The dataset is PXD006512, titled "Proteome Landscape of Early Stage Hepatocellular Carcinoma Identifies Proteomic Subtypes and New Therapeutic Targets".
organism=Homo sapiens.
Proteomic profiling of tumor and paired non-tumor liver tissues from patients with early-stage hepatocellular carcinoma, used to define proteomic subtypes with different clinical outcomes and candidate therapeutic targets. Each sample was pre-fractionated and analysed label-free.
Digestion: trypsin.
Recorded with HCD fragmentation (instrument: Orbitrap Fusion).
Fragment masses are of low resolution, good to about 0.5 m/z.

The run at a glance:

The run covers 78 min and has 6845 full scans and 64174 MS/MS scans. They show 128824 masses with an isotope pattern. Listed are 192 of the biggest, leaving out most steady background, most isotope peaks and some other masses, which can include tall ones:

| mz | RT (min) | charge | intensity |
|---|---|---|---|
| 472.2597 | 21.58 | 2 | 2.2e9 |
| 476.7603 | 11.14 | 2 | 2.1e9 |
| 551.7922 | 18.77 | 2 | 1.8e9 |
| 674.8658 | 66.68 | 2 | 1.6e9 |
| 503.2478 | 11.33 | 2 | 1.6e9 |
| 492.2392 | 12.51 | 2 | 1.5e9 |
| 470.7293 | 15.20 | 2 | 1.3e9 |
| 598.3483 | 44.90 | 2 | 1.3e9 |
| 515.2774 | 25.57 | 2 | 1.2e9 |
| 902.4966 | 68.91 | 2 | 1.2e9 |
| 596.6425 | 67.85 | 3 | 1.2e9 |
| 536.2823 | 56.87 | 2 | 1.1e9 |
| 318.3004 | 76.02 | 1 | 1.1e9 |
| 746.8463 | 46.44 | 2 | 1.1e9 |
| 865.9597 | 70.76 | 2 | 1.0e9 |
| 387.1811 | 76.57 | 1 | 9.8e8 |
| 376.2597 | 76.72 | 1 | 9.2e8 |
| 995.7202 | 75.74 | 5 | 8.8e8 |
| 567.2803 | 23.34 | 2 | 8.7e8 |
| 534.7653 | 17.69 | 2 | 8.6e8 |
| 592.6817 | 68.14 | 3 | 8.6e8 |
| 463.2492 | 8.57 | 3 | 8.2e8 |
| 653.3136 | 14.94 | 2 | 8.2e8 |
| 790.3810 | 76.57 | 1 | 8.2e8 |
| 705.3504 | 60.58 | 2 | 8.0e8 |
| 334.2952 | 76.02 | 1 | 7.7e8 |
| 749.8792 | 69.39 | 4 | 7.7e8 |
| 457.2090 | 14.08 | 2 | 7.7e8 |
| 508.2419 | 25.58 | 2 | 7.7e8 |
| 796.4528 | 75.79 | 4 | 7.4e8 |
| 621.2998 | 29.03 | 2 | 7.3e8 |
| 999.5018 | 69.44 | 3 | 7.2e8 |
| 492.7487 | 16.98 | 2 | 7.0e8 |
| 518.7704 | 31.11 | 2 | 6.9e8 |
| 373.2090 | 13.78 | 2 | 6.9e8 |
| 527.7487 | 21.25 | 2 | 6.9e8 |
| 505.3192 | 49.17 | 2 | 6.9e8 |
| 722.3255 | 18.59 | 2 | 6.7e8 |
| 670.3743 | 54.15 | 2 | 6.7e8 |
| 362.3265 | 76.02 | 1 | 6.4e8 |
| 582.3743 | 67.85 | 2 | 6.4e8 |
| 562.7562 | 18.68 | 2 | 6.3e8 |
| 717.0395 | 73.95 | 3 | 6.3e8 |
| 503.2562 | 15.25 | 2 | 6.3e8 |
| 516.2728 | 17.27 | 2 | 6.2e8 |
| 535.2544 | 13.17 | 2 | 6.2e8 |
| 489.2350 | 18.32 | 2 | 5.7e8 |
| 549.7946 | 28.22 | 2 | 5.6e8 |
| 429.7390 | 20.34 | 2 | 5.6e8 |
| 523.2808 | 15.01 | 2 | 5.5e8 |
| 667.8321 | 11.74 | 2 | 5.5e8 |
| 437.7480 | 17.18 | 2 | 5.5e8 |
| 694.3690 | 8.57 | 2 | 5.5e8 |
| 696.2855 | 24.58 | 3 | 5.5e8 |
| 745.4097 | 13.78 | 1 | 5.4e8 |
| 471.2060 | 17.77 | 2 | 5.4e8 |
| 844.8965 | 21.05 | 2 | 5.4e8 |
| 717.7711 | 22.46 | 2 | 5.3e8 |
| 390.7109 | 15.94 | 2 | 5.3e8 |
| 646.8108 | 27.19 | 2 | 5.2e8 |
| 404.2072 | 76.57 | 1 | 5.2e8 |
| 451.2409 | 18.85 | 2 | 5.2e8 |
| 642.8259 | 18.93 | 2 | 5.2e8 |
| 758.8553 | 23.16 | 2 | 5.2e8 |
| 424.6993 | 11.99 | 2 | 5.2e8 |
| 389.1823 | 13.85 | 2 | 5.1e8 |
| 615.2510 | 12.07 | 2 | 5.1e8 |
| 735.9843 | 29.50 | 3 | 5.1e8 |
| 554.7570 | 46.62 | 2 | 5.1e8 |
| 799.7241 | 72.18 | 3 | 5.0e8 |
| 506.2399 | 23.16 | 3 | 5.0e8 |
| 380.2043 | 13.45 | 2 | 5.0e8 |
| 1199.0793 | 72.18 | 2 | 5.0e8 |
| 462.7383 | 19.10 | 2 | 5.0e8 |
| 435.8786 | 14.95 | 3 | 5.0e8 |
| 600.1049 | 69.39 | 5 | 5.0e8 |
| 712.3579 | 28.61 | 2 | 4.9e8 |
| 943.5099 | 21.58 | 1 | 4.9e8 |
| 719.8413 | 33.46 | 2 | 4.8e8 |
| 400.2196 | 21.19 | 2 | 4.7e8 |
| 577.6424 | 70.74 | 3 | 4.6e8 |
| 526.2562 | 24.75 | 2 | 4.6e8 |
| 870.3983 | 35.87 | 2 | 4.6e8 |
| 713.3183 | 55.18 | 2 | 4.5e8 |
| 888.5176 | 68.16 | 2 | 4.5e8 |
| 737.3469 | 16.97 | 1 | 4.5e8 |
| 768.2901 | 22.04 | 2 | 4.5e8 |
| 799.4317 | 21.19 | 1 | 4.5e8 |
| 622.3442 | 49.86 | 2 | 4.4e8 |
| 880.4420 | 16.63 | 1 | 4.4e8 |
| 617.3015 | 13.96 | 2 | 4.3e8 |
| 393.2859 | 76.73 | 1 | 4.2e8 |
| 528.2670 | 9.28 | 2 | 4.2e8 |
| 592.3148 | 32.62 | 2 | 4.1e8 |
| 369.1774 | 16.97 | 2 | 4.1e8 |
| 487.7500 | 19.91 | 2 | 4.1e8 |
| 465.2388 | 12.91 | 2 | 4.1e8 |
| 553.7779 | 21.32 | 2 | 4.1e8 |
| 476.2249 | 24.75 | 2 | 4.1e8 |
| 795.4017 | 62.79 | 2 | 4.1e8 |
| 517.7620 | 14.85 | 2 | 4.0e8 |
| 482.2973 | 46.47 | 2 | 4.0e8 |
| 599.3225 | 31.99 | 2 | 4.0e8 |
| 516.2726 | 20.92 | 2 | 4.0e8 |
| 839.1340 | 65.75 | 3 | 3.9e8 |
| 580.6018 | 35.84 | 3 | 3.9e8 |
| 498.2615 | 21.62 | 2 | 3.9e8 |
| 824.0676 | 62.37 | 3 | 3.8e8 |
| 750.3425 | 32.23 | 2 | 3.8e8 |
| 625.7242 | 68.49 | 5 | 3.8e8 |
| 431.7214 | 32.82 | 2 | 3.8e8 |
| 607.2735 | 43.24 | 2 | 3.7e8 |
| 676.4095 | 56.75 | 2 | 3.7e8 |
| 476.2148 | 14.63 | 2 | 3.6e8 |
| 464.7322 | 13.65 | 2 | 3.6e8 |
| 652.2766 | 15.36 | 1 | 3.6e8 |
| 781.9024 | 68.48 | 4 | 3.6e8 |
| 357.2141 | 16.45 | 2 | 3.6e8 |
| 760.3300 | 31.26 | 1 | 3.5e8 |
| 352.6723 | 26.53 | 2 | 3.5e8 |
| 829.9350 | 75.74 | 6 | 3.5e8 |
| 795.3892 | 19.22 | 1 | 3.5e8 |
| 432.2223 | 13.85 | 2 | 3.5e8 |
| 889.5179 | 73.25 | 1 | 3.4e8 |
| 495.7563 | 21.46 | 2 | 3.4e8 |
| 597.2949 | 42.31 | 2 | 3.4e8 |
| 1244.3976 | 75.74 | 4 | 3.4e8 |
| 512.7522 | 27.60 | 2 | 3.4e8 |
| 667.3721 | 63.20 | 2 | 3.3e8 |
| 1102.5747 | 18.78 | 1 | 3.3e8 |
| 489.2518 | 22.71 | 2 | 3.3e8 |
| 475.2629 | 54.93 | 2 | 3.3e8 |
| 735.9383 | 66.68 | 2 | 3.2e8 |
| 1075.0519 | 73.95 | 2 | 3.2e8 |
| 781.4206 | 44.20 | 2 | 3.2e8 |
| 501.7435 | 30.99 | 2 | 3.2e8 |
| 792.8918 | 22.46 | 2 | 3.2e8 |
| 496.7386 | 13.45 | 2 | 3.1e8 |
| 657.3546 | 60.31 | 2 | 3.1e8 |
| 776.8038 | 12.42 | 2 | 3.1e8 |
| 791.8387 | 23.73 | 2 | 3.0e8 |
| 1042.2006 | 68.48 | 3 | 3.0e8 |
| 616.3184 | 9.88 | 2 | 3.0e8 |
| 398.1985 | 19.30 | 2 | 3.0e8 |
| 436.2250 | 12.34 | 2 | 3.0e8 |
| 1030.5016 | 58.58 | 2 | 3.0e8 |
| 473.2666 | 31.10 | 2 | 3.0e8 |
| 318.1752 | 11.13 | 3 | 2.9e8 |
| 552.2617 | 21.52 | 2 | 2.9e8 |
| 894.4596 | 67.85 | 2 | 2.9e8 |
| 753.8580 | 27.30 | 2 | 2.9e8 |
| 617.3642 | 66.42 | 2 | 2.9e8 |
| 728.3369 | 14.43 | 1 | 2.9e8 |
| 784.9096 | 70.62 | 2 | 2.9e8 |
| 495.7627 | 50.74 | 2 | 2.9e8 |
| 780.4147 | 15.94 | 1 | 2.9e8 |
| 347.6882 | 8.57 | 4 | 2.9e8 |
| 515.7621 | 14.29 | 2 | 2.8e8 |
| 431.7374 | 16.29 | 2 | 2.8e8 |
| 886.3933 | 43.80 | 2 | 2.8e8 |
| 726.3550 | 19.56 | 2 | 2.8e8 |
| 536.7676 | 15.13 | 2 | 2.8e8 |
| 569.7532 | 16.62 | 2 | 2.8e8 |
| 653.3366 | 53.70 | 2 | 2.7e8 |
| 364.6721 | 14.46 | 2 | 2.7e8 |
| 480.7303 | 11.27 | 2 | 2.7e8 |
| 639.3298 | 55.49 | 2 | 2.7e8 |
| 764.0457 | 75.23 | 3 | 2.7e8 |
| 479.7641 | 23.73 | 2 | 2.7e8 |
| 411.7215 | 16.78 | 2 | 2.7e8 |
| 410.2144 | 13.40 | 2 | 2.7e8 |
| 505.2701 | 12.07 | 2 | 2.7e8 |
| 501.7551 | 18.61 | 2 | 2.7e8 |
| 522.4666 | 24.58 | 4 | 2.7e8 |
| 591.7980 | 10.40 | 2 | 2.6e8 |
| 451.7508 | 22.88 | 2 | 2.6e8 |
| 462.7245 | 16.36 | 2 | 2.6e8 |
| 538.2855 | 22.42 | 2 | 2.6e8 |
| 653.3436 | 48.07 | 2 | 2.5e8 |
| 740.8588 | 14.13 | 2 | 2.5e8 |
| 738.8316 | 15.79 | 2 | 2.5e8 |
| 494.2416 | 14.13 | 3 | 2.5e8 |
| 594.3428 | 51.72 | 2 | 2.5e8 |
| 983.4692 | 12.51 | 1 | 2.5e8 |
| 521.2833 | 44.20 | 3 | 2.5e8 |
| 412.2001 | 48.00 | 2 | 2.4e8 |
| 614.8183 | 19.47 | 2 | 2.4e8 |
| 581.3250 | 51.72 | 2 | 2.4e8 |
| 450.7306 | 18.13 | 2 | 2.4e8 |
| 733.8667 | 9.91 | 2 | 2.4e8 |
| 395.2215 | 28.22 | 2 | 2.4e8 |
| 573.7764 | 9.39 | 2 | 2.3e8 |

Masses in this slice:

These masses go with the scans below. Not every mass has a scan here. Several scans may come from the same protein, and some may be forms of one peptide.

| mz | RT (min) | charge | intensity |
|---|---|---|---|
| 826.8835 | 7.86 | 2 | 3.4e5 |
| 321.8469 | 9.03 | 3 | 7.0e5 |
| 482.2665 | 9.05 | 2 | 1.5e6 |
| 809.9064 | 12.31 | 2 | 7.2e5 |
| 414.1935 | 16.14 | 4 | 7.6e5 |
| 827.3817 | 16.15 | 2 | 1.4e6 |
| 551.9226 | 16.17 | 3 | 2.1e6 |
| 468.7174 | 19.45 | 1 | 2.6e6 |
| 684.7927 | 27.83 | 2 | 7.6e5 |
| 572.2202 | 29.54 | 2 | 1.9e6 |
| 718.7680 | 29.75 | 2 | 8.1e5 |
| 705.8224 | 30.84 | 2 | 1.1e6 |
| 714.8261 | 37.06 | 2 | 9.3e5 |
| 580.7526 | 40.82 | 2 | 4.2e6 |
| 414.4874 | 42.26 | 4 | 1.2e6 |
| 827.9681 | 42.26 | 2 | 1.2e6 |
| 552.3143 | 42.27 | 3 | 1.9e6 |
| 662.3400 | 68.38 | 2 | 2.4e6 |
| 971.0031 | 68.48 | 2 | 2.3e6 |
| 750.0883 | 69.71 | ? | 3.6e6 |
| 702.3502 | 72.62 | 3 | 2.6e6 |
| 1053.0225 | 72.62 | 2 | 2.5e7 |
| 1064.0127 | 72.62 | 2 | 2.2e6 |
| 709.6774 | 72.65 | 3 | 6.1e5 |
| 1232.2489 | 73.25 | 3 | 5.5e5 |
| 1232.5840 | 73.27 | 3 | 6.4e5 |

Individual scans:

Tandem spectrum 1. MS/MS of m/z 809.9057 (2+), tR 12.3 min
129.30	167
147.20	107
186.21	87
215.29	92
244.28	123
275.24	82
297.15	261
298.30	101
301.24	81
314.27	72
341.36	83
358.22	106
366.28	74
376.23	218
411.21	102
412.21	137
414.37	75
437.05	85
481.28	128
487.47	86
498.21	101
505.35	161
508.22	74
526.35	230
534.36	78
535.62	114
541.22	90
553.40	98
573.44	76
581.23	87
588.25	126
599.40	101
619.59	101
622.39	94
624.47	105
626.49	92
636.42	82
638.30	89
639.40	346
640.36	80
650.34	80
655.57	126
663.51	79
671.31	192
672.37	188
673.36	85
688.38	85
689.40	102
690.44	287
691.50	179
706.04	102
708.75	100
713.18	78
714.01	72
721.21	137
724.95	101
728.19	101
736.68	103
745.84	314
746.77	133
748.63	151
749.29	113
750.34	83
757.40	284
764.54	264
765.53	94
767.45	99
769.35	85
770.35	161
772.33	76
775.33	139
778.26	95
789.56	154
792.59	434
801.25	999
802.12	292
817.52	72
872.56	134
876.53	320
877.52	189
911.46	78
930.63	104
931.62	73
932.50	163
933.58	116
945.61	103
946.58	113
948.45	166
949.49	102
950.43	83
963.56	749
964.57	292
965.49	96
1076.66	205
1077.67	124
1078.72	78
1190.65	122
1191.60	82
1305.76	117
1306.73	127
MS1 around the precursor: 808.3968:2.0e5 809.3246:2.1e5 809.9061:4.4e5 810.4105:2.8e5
Peaks accounted for: {"precursor-H2O++": 801.25, "y8": 963.56, "b6-NH3": 639.40, "y7": 876.53, "y13++": 745.84, "y8 isotope": 964.57, "y5": 690.44, "b3-NH3": 297.15, "y3": 376.23, "y9": 1076.66, "y7 isotope": 877.52, "y4": 505.35, "y6": 789.56, "b4-NH3": 412.21, "y9 isotope": 1077.67, "y10": 1190.65, "y11": 1305.76, "y8-NH3": 946.58, "y1": 147.20, "y3-H2O": 358.22, "b4-H2O": 411.21, "b6-H2O": 638.30, "b2": 186.21, "y10 isotope": 1191.60, "y2": 275.24, "b6-NH3 isotope": 640.36, "b9-H2O": 911.46, "y6-NH3": 772.33, "b3": 314.27}
Ranked matches:
1. QGQDNLSSVK(cam)ETQK (0.90)

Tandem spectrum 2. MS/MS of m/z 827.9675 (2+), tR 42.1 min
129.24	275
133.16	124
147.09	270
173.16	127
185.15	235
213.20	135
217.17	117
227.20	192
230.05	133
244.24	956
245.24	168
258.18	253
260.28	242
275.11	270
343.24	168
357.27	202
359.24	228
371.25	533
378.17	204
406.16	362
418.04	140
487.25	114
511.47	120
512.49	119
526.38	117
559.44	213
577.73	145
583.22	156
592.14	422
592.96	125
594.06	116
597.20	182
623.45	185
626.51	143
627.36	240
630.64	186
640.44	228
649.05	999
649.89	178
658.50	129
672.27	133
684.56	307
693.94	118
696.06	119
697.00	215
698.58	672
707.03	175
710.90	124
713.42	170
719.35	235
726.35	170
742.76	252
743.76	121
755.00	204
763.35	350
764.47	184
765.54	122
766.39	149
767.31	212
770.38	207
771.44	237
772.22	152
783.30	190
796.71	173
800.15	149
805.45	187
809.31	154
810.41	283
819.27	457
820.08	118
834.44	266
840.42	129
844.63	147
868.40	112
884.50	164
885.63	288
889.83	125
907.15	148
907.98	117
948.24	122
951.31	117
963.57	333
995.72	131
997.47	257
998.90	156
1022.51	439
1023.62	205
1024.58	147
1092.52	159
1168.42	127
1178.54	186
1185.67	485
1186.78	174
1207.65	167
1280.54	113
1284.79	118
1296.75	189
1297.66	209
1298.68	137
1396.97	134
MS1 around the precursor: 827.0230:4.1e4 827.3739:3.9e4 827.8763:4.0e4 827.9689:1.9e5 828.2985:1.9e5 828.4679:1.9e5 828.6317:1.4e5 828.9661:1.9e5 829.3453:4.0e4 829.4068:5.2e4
Peaks accounted for: {"b11++": 649.05, "b12++ or y11-H2O++": 698.58, "b4": 371.25, "y9": 1185.67, "precursor-H2O++": 819.27, "y8": 1022.51, "b10++": 592.14, "y7": 885.63, "y1": 147.09, "b9": 997.47, "y2": 260.28, "y6": 771.44, "y3": 359.24, "y5-H2O": 640.44, "b7": 770.38, "y8 isotope": 1023.62, "b11": 1296.75, "y9 isotope": 1186.78, "a4": 343.24, "b8": 884.50, "y5": 658.50, "y10": 1284.79}
Ranked matches:
1. IGAEVYHNLK(cam)NVIK (0.85)

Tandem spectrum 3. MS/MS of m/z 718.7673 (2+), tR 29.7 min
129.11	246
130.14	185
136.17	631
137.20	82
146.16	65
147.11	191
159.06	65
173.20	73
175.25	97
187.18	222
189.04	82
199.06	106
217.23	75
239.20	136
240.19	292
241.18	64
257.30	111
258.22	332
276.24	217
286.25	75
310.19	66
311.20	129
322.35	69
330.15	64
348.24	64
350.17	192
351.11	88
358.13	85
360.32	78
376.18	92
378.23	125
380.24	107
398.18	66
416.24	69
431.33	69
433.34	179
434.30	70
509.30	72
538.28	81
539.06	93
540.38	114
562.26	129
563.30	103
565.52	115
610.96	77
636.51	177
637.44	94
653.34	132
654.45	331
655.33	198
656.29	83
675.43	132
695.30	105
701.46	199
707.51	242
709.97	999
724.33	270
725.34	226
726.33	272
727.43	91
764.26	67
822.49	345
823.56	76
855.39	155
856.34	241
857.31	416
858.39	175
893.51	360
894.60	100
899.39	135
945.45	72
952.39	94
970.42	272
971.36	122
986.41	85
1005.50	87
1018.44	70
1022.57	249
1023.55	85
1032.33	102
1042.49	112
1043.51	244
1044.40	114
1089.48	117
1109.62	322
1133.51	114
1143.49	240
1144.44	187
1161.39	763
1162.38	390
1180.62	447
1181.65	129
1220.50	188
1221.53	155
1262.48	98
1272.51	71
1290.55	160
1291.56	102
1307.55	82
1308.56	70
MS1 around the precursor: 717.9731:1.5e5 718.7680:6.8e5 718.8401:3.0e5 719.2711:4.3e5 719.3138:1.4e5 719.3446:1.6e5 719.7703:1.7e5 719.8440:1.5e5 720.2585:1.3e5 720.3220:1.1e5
Peaks accounted for: {"precursor-H2O++": 709.97, "b9": 1161.39, "Y immonium": 136.17, "b9 isotope": 1162.38, "y2-H2O": 258.22, "y10++": 654.45, "y7": 970.42, "y1-H2O": 129.11, "b9-H2O": 1143.49, "y2 or a3": 276.24, "y1": 147.11, "y9": 1220.50, "b9-H2O isotope": 1144.44, "b10": 1290.55, "y9 isotope": 1221.53, "y6": 899.39, "y7 isotope": 971.36, "y8": 1133.51, "b2-H2O": 199.06, "b10 isotope": 1291.56, "y7-H2O": 952.39, "a2": 189.04, "y10": 1307.55, "b5": 538.28, "y9++": 610.96, "b3-H2O": 286.25, "b2": 217.23, "b10-H2O": 1272.51, "y10 isotope": 1308.56}
Ranked matches:
1. ESSYAC(cam)YYDEK with a sodium ion in place of a proton (+21.982 Da) (unlocalised) (0.90)

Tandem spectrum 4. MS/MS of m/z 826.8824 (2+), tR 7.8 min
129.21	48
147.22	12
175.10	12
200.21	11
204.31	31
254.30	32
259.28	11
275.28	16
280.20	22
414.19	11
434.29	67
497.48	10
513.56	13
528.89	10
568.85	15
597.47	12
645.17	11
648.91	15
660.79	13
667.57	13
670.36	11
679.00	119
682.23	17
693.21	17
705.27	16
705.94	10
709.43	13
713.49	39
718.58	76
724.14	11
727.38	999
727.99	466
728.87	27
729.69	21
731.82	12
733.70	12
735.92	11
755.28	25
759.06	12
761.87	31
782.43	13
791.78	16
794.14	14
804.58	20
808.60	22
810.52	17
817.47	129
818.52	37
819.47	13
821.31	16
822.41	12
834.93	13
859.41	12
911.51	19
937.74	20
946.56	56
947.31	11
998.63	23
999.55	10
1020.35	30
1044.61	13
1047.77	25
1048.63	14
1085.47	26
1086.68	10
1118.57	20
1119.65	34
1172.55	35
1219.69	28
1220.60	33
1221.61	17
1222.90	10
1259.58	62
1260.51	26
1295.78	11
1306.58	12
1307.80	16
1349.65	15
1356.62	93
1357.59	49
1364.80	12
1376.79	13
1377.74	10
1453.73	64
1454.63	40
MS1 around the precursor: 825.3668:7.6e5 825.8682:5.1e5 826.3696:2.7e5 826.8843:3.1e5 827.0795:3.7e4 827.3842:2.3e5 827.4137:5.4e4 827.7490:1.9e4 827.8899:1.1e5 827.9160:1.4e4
Peaks accounted for: {"y14++": 727.38, "precursor-H2O++": 817.47, "y13++": 679.00, "y13": 1356.62, "y4": 434.29, "y14": 1453.73, "y12": 1259.58, "y13 isotope": 1357.59, "y14 isotope": 1454.63, "y11": 1172.55, "b12": 1219.69, "y10": 1085.47, "y12 isotope": 1260.51, "b3-NH3": 280.20}
Ranked matches:
1. AKPPSSSSTC(cam)TDSATR (0.99)

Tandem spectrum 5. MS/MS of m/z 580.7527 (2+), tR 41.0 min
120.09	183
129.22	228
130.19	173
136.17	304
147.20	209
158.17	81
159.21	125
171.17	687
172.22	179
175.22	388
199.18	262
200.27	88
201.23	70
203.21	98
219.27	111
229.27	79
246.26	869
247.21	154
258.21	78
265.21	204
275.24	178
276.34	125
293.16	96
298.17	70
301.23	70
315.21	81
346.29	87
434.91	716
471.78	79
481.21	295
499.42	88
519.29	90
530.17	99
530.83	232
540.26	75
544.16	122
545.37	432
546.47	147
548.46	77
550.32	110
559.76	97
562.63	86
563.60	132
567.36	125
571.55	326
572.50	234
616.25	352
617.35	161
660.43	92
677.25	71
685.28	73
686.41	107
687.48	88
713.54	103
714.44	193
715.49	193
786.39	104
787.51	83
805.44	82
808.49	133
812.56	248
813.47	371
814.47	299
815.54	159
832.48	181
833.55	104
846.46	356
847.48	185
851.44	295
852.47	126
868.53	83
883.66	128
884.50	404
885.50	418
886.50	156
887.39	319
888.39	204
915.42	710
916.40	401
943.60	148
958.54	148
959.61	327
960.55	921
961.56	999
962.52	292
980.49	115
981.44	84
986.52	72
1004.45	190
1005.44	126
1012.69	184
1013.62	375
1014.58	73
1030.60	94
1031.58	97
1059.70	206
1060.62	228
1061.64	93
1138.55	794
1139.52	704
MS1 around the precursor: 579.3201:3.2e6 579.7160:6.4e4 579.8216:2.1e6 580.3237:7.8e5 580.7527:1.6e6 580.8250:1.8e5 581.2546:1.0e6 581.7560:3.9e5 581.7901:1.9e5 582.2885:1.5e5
Peaks accounted for: {"y2": 246.26, "b7": 915.42, "y5": 545.37, "b7 isotope": 916.40, "y1": 175.22, "y7": 846.46, "b4": 616.25, "precursor-H2O++": 571.55, "y7 isotope": 847.48, "b4 isotope": 617.35, "y5 isotope": 546.47, "W immonium": 159.21, "y8-NH3": 980.49, "b6": 786.39, "y6": 660.43, "y8++": 499.42, "y8-NH3 isotope": 981.44, "b2": 315.21, "y1-NH3": 158.17, "y2-NH3": 229.27, "b8": 986.52, "b2-NH3": 298.17}
Ranked matches:
1. YEWDVAEAR, carrying a sodium ion in place of a proton (+21.982 Da) at an undetermined site (0.90)

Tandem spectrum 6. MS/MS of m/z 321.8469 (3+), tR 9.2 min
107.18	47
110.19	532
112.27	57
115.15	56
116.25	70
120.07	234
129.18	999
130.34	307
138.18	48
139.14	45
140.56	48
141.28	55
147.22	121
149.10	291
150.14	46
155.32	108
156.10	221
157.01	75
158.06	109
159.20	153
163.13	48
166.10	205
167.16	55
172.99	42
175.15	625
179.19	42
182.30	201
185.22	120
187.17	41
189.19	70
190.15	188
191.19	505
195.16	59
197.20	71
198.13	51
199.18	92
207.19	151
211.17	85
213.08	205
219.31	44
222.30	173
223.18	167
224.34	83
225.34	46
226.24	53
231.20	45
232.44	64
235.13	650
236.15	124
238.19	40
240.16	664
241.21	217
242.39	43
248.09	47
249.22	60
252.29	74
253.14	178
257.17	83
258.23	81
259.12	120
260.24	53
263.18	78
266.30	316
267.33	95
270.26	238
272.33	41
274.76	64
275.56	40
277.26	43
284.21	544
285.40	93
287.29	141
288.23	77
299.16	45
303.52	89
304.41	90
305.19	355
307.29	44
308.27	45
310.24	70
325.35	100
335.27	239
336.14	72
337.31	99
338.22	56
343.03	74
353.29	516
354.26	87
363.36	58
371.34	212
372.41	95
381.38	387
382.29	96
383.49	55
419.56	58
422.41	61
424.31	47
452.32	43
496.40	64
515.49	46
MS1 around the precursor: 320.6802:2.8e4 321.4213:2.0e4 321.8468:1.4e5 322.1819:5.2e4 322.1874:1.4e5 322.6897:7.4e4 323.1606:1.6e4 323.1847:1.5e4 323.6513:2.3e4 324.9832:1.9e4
Peaks accounted for: {"y1-H2O": 129.18, "b4++": 235.13, "y2": 284.21, "H immonium": 110.19, "y3++": 191.19, "y3": 381.38, "y2-H2O": 266.30, "b3": 371.34, "y1": 147.22, "y3 isotope": 382.29, "y4": 496.40}
Ranked matches:
1. EKIPDPHK (0.98)

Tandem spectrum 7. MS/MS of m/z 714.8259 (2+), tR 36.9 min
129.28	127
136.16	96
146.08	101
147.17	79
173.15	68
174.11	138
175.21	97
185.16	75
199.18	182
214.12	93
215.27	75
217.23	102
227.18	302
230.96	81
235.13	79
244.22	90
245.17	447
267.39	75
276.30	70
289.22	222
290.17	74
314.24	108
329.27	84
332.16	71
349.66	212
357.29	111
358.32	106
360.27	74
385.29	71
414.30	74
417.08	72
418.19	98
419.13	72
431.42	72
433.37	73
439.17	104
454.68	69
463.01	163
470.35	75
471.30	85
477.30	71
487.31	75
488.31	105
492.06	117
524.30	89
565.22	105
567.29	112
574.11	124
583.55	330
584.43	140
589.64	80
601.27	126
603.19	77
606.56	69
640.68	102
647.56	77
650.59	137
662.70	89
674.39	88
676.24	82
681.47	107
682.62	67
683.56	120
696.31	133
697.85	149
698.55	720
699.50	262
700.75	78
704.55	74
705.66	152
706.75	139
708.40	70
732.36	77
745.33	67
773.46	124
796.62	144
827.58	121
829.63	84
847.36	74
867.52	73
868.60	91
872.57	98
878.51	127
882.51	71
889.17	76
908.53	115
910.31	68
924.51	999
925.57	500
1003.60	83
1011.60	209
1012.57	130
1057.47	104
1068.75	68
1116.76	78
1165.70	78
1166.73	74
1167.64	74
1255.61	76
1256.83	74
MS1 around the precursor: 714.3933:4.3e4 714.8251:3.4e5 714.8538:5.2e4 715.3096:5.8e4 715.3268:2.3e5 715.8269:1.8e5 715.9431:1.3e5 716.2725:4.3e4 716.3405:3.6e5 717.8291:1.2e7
Peaks accounted for: {"y8": 924.51, "y6": 698.55, "y8 isotope": 925.57, "y5-H2O": 583.55, "y6 isotope": 699.50, "b2": 289.22, "y9": 1011.60, "y8++": 463.01, "y5-H2O isotope": 584.43, "b1": 174.11, "y9 isotope": 1012.57, "y5": 601.27, "y7": 827.58, "y6-NH3": 681.47, "y4": 488.31, "a1": 146.08, "b3": 418.19, "y2-H2O": 214.12, "y4-NH3": 471.30, "y11": 1255.61, "y4-H2O": 470.35, "b4-H2O": 487.31, "y3": 360.27, "y7++": 414.30, "a4": 477.30}
Ranked matches:
1. (ac)-MDESPEPLQQGR (0.99)

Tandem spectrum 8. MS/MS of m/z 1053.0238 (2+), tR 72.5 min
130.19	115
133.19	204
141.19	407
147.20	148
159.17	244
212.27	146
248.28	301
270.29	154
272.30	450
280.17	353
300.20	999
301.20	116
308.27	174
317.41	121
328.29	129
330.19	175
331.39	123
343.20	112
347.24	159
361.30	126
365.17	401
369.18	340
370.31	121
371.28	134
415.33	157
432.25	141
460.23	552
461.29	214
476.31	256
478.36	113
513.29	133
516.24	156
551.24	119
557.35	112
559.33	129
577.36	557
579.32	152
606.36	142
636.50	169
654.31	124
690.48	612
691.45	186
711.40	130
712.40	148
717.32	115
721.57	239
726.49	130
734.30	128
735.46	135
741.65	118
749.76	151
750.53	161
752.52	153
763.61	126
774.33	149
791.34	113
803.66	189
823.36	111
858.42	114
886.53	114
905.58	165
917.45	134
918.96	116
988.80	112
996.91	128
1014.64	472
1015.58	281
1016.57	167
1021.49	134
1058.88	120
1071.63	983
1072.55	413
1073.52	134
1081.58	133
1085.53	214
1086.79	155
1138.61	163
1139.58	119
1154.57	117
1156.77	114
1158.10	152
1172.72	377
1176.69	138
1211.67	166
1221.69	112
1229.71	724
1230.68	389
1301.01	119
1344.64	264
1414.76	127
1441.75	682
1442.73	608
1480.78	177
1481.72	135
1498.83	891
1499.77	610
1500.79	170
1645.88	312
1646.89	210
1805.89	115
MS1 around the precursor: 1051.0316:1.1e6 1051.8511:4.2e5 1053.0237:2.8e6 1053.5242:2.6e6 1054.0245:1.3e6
Peaks accounted for: {"b2": 300.20, "y10": 1071.63, "y15": 1498.83, "y12": 1229.71, "y14": 1441.75, "y6": 690.48, "y15 isotope": 1499.77, "y14 isotope": 1442.73, "y5": 577.36, "b3": 460.23, "y9": 1014.64, "a2": 272.30, "y10 isotope": 1072.55, "y12 isotope": 1230.68, "y11": 1172.72, "y16": 1645.88, "y2": 248.28, "y9 isotope": 1015.58, "y13": 1344.64, "y4": 476.31, "W immonium": 159.17, "y14++": 721.57, "b3 isotope": 461.29, "y16 isotope": 1646.89, "y7": 803.66, "y6 isotope": 691.45, "y15-H2O": 1480.78, "y12-H2O": 1211.67, "a4": 579.32, "y1": 147.20, "a3": 432.25, "y15-H2O isotope": 1481.72, "y8": 917.45, "y5-H2O": 559.33, "y3": 361.30, "y17": 1805.89, "b7-H2O": 858.42}
Ranked matches:
1. IWC(cam)FGPDGTGPNILTDITK (0.99)

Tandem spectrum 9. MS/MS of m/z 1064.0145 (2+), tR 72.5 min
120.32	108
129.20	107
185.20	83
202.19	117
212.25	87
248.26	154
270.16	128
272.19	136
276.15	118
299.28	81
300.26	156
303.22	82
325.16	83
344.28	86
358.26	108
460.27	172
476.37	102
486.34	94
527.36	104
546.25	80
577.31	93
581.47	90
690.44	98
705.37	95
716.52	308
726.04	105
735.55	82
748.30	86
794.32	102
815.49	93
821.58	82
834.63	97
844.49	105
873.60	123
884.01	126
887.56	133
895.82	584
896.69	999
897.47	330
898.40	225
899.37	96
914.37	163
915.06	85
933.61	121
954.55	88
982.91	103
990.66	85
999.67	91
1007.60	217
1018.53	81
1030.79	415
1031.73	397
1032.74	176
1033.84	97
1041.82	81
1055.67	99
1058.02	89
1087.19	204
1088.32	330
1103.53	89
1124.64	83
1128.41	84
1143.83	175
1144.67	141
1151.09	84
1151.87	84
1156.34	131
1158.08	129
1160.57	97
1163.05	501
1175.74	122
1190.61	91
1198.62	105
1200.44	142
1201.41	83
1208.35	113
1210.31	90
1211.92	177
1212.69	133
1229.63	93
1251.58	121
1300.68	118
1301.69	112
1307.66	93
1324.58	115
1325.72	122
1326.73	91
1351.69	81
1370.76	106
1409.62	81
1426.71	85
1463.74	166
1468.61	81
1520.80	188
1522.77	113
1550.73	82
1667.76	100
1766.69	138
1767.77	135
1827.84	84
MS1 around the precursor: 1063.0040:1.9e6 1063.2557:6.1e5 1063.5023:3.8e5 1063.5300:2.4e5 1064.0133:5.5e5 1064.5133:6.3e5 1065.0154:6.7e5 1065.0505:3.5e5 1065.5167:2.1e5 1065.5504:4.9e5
Against scan 8, the neutral mass is about 21.98 Da heavier. The peaks in common include scan 8's b2, b3, y2, y4, y5, y6 and y12. Moved by the same mass: scan 8's y14 to 1463.74, y15 to 1520.80, y16 to 1667.76, y17 to 1827.84.
Peaks accounted for: {"b7": 898.40, "y18++": 1007.60, "y15": 1520.80, "b3": 460.27, "y14": 1463.74, "b2": 300.26, "y2": 248.26, "b16": 1766.69, "a2": 272.19, "b16 isotope": 1767.77, "b12": 1324.58, "a14": 1522.77, "y1-H2O": 129.20, "y4": 476.37, "y16": 1667.76, "y6": 690.44, "y16++": 834.63, "b7 isotope": 899.37, "y12": 1229.63, "y5": 577.31, "y3-NH3": 344.28, "y17": 1827.84, "b14": 1550.73}
Ranked matches:
1. IWC(cam)FGPDGTGPNILTDITK, carrying a sodium ion in place of a proton (+21.982 Da) at an undetermined site (0.90)

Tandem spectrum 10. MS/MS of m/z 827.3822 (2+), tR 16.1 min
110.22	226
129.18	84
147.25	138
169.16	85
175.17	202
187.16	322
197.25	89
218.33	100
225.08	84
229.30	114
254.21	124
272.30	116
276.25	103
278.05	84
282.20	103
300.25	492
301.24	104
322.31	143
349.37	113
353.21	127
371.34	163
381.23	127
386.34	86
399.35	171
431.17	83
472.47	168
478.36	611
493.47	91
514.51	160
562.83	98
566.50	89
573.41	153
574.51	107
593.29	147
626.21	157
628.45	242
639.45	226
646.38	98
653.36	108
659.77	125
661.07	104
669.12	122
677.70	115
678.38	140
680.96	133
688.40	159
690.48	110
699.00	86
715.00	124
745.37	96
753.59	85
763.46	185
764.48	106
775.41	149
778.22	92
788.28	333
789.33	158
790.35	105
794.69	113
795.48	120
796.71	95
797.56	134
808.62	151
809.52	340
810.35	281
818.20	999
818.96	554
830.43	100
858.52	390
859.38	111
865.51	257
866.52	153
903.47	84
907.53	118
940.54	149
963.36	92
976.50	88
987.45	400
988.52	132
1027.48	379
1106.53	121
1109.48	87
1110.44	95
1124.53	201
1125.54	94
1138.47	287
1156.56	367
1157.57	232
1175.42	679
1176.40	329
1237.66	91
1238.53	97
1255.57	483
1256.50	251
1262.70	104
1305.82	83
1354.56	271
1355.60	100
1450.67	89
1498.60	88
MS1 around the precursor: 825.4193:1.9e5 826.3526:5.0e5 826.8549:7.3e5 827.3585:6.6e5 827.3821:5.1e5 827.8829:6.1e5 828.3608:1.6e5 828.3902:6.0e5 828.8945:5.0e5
Peaks accounted for: {"precursor-H2O++": 818.20, "b3": 300.25, "y11": 1255.57, "y9": 1027.48, "y10": 1156.56, "b2": 187.16, "y10-H2O": 1138.47, "y12": 1354.56, "y11 isotope": 1256.50, "y11++": 628.45, "y10 isotope": 1157.57, "H immonium": 110.22, "b4": 399.35, "a4": 371.34, "y9++": 514.51, "y6": 688.40, "y5": 573.41, "y8": 940.54, "y1": 147.25, "b4-H2O": 381.23, "a3": 272.30, "y3": 349.37, "b3-H2O": 282.20, "y12 isotope": 1355.60, "y2": 218.33, "y11-NH3": 1238.53, "b2-H2O": 169.16, "y1-H2O": 129.18}
Ranked matches:
1. EGIVVESN(deam)HDSHMAK (0.95)

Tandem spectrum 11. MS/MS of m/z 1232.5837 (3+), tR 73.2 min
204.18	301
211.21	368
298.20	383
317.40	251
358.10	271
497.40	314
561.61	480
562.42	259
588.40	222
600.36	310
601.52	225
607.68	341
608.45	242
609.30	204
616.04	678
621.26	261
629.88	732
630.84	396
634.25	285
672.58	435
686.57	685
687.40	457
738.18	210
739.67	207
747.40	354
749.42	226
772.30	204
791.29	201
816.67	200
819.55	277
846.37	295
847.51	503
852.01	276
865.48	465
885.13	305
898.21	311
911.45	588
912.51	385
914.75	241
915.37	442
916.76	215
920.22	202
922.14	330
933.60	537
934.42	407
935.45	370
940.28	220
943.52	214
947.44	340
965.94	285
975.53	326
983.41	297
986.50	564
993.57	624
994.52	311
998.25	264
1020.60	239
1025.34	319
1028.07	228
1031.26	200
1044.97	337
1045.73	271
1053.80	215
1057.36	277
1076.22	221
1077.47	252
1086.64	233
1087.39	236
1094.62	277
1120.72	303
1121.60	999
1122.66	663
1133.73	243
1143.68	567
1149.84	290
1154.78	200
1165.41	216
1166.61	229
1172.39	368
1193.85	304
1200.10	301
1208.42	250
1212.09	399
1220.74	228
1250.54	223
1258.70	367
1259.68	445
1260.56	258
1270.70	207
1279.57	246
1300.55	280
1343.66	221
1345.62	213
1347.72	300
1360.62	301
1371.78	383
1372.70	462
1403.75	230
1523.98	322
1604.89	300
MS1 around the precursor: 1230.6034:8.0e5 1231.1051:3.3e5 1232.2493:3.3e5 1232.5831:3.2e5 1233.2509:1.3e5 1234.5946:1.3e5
Peaks accounted for: {"b9": 1121.60, "b10++": 629.88, "b11++": 686.57, "b9 isotope": 1122.66, "b8": 993.57, "b19++": 1143.68, "b16++": 986.50, "b9++": 561.61, "b2": 298.20, "b11": 1371.78, "b10": 1258.70, "b6": 747.40, "y26+++": 1044.97, "b8-H2O or b24+++": 975.53, "b8++": 497.40, "b8 isotope": 994.52, "y16++ or y24+++": 983.41, "b7": 846.37, "b5": 634.25, "y17++": 1057.36, "b20++": 1208.42, "y10": 1279.57, "y5": 608.45, "b17-H2O++": 1020.60}
Ranked matches:
1. HC(cam)QHAIVFQHIPLFLESIDEDDDYYFNLSK isolated at M+2 (0.85)
2. HC(cam)QHAIVFQ(deam)HIPLFLESIDEDDDYYFNLSK isolated at M+1 (0.10)
Deamidation and a 13C precursor both add about 1 Da.

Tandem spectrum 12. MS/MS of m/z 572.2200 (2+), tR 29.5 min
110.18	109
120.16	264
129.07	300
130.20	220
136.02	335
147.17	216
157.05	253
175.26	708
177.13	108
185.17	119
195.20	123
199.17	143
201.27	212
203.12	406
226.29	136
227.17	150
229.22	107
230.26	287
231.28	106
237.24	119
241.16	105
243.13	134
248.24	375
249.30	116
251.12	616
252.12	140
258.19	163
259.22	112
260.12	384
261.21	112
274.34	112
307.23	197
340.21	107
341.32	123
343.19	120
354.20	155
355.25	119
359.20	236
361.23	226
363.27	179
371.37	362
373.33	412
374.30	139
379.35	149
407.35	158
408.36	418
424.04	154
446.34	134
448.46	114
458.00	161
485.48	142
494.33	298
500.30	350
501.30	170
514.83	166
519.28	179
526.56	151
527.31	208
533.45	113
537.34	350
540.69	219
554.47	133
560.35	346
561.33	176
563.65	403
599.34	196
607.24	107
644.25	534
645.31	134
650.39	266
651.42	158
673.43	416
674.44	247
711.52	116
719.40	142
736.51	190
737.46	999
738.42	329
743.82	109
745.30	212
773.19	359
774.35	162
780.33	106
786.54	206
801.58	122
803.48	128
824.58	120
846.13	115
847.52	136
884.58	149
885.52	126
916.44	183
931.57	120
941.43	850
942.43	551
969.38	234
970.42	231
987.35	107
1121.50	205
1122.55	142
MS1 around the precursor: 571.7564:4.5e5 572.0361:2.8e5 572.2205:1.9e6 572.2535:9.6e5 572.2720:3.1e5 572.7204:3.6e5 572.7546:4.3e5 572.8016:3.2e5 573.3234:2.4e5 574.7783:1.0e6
Peaks accounted for: -
Ranked matches: unidentified

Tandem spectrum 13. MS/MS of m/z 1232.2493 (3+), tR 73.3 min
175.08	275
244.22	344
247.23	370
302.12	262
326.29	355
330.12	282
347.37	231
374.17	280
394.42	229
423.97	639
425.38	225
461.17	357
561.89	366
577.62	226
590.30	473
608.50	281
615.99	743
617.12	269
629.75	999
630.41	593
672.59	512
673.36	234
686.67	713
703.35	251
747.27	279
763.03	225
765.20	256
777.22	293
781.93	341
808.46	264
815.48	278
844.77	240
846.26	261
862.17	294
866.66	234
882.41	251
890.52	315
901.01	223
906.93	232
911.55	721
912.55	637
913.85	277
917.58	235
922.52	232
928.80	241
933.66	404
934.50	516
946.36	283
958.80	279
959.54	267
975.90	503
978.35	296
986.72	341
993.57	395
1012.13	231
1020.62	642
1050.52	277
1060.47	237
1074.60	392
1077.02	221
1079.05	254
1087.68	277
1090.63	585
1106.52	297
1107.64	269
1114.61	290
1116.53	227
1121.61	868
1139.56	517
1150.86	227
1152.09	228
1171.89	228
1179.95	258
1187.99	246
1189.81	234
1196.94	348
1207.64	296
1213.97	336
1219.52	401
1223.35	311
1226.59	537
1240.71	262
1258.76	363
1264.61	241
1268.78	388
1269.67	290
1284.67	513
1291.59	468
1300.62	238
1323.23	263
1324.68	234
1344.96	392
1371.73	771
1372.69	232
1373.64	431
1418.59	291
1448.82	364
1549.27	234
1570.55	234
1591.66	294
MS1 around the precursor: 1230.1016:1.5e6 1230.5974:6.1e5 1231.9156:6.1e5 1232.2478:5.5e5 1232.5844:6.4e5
Peaks accounted for: {"b9": 1121.61, "b11": 1371.73, "b7++": 423.97, "y27+++": 1090.63, "y7": 934.50, "b8": 993.57, "b10": 1258.76, "y4": 461.17, "y5": 608.50, "b6++": 374.17, "b6": 747.27, "b22++": 1323.23, "b10-H2O": 1240.71, "b7": 846.26, "y7-NH3": 917.58, "b11 isotope": 1372.69, "y3": 347.37}
Ranked matches:
1. HC(cam)QHAIVFQHIPLFLESIDEDDDYYFNLSK isolated at M+1 (0.90)

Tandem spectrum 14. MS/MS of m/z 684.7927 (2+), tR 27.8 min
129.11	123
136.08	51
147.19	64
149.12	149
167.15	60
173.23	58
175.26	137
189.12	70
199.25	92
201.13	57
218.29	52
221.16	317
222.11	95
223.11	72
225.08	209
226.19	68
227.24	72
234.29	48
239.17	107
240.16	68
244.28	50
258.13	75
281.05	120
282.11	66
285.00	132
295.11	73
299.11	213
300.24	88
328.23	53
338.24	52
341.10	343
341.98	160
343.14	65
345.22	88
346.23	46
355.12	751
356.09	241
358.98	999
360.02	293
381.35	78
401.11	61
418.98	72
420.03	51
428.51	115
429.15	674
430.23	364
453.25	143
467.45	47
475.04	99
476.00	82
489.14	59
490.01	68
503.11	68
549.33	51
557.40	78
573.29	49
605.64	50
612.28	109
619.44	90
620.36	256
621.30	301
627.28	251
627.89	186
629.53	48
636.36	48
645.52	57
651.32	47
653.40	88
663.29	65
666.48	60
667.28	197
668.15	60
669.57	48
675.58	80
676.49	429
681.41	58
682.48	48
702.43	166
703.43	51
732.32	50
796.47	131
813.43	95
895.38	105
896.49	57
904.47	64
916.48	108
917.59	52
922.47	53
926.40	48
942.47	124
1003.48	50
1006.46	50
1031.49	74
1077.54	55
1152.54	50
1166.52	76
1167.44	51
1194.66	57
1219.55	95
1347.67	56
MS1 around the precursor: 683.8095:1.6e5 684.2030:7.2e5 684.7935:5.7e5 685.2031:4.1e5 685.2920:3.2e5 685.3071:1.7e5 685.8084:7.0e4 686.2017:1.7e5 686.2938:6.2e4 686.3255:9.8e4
Peaks accounted for: {"y10++": 627.28, "b6": 667.28, "y5": 702.43, "b4": 453.25, "y1": 175.26, "y7": 916.48, "a10": 1166.52, "b6 isotope": 668.15, "b10": 1194.66, "y7 isotope": 917.59, "y5 isotope": 703.43, "Y immonium": 136.08, "a9": 1003.48}
Ranked matches:
1. DAEDVDLNHYR with a sodium ion in place of a proton (+21.982 Da); the site is not settled (0.40)

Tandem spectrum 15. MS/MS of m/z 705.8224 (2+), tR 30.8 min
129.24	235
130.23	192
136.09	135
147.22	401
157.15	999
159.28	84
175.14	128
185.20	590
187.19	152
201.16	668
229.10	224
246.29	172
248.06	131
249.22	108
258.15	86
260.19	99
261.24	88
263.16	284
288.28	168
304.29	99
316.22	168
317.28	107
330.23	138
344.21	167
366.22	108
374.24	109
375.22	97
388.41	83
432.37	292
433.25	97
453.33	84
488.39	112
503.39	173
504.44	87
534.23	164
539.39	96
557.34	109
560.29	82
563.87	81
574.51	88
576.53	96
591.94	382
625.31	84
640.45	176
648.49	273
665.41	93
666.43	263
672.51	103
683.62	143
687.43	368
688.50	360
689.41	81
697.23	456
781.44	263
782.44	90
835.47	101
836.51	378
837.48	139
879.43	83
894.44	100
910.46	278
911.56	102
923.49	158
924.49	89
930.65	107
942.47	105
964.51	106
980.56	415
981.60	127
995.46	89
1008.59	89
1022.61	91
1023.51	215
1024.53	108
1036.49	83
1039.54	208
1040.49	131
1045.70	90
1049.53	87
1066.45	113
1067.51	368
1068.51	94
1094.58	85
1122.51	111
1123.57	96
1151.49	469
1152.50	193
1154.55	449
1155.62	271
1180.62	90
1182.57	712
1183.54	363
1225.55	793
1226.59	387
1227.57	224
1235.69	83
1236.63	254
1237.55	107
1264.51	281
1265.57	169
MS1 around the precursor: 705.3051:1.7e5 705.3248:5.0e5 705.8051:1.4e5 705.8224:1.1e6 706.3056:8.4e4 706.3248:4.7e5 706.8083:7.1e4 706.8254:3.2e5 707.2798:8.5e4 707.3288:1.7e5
Peaks accounted for: {"y12": 1182.57, "a2": 201.16, "b12": 1151.49, "precursor-H2O++": 697.23, "y10": 980.56, "y1": 147.22, "y12++": 591.94, "y8": 836.51, "y11": 1067.51, "y12 isotope": 1183.54, "b13": 1264.51, "y13++": 648.49, "y1-H2O": 129.24, "b2": 229.10, "b10": 1023.51, "b12 isotope": 1152.50, "b13 isotope": 1265.57, "a3": 316.22, "b3": 344.21, "y9": 923.49, "y8 isotope": 837.48, "y10 isotope": 981.60, "b5": 488.39, "b6-H2O": 557.34, "b10 isotope": 1024.53, "b7": 672.51, "y2": 260.19, "y5": 539.39, "y11 isotope": 1068.51, "y9 isotope": 924.49, "b11": 1094.58, "y4": 388.41}
Ranked matches:
1. DIDSGSPAEEAGLK, carrying a sodium ion in place of a proton (+21.982 Da) at an undetermined site (0.90)

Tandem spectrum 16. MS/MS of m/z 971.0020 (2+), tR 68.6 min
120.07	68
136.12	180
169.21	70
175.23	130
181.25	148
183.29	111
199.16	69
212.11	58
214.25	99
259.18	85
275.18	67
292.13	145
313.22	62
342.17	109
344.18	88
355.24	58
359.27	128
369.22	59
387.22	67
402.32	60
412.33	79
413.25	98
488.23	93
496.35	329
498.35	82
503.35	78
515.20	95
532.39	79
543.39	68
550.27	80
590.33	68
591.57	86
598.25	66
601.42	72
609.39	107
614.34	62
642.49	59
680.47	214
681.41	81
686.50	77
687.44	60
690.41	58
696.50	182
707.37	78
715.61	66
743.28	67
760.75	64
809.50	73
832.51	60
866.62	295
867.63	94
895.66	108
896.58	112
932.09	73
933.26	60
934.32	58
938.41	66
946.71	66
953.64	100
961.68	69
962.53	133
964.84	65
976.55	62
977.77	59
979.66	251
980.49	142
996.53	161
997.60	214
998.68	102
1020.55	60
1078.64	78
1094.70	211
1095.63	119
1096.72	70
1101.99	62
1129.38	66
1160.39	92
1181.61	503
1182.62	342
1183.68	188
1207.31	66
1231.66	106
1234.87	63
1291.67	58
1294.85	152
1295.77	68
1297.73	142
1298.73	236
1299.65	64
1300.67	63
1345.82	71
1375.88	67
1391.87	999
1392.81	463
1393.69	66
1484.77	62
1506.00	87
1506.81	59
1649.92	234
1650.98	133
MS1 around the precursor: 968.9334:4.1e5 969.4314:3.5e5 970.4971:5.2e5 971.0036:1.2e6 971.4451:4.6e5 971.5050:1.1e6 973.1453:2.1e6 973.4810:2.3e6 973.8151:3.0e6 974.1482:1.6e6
Peaks accounted for: -
Ranked matches: none found

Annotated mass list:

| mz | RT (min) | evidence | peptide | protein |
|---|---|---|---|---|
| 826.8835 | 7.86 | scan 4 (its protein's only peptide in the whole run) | AKPPSSSSTC(cam)TDSATR | DTNBP1 (rests on one peptide) |
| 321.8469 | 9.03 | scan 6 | EKIPDPHK | FAHD1 |
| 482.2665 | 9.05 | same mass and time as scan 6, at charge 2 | EKIPDPHK | FAHD1 |
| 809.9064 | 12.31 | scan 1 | QGQDNLSSVK(cam)ETQK | ERP29 |
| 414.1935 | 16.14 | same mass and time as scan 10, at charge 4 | EGIVVESN(deam)HDSHMAK | PDZK1 |
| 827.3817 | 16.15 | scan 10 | EGIVVESN(deam)HDSHMAK | PDZK1 |
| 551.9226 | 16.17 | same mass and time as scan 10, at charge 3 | EGIVVESN(deam)HDSHMAK | PDZK1 |
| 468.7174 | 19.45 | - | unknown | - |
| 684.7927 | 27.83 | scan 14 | DAEDVDLNHYR with a sodium ion in place of a proton (+21.982 Da) (unlocalised) (only a guess) | PPP1R7, if the peptide is right |
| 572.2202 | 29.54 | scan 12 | unknown | - |
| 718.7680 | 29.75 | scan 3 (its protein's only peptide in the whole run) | ESSYAC(cam)YYDEK with a sodium ion in place of a proton (+21.982 Da) (unlocalised) | LGMN (rests on one peptide) |
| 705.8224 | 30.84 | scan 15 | DIDSGSPAEEAGLK plus a sodium ion in place of a proton (+21.982 Da), site not determined | PDZK1 (or a close relative) |
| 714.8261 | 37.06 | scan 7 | (ac)-MDESPEPLQQGR | SLC26A1 |
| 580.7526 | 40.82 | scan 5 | YEWDVAEAR, carrying a sodium ion in place of a proton (+21.982 Da) at an undetermined site | EEF2 |
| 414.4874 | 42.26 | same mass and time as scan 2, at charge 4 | IGAEVYHNLK(cam)NVIK | ENO1 |
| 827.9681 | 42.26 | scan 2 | IGAEVYHNLK(cam)NVIK | ENO1 |
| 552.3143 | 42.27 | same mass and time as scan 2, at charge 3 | IGAEVYHNLK(cam)NVIK | ENO1 |
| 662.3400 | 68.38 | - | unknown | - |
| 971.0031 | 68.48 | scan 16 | unknown | - |
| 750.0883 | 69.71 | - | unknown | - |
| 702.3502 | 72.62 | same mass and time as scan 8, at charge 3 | IWC(cam)FGPDGTGPNILTDITK | EEF2 |
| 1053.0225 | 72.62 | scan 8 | IWC(cam)FGPDGTGPNILTDITK | EEF2 |
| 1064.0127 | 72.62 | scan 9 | IWC(cam)FGPDGTGPNILTDITK with a sodium ion in place of a proton (+21.982 Da); the site is not settled | EEF2 |
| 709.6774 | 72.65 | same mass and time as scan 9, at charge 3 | IWC(cam)FGPDGTGPNILTDITK plus a sodium ion in place of a proton (+21.982 Da), site not determined | EEF2 |
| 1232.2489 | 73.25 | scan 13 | HC(cam)QHAIVFQHIPLFLESIDEDDDYYFNLSK isolated at M+1 | CPPED1 |
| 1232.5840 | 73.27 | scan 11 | HC(cam)QHAIVFQHIPLFLESIDEDDDYYFNLSK isolated at M+2 | CPPED1 |

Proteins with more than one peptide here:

- Scans 5, 8 and 9: 2 peptides of Elongation factor 2 (EEF2, P13639). These scans cover residues 639-647 and 649-667 of its 858 residues.
- Scans 10 and 15: 2 peptides of Na(+)/H(+) exchange regulatory cofactor NHE-RF3 (PDZK1, Q5T2W1). These scans cover residues 270-283 and 486-500 of its 519 residues. 1 of the peptides could also come from a close relative.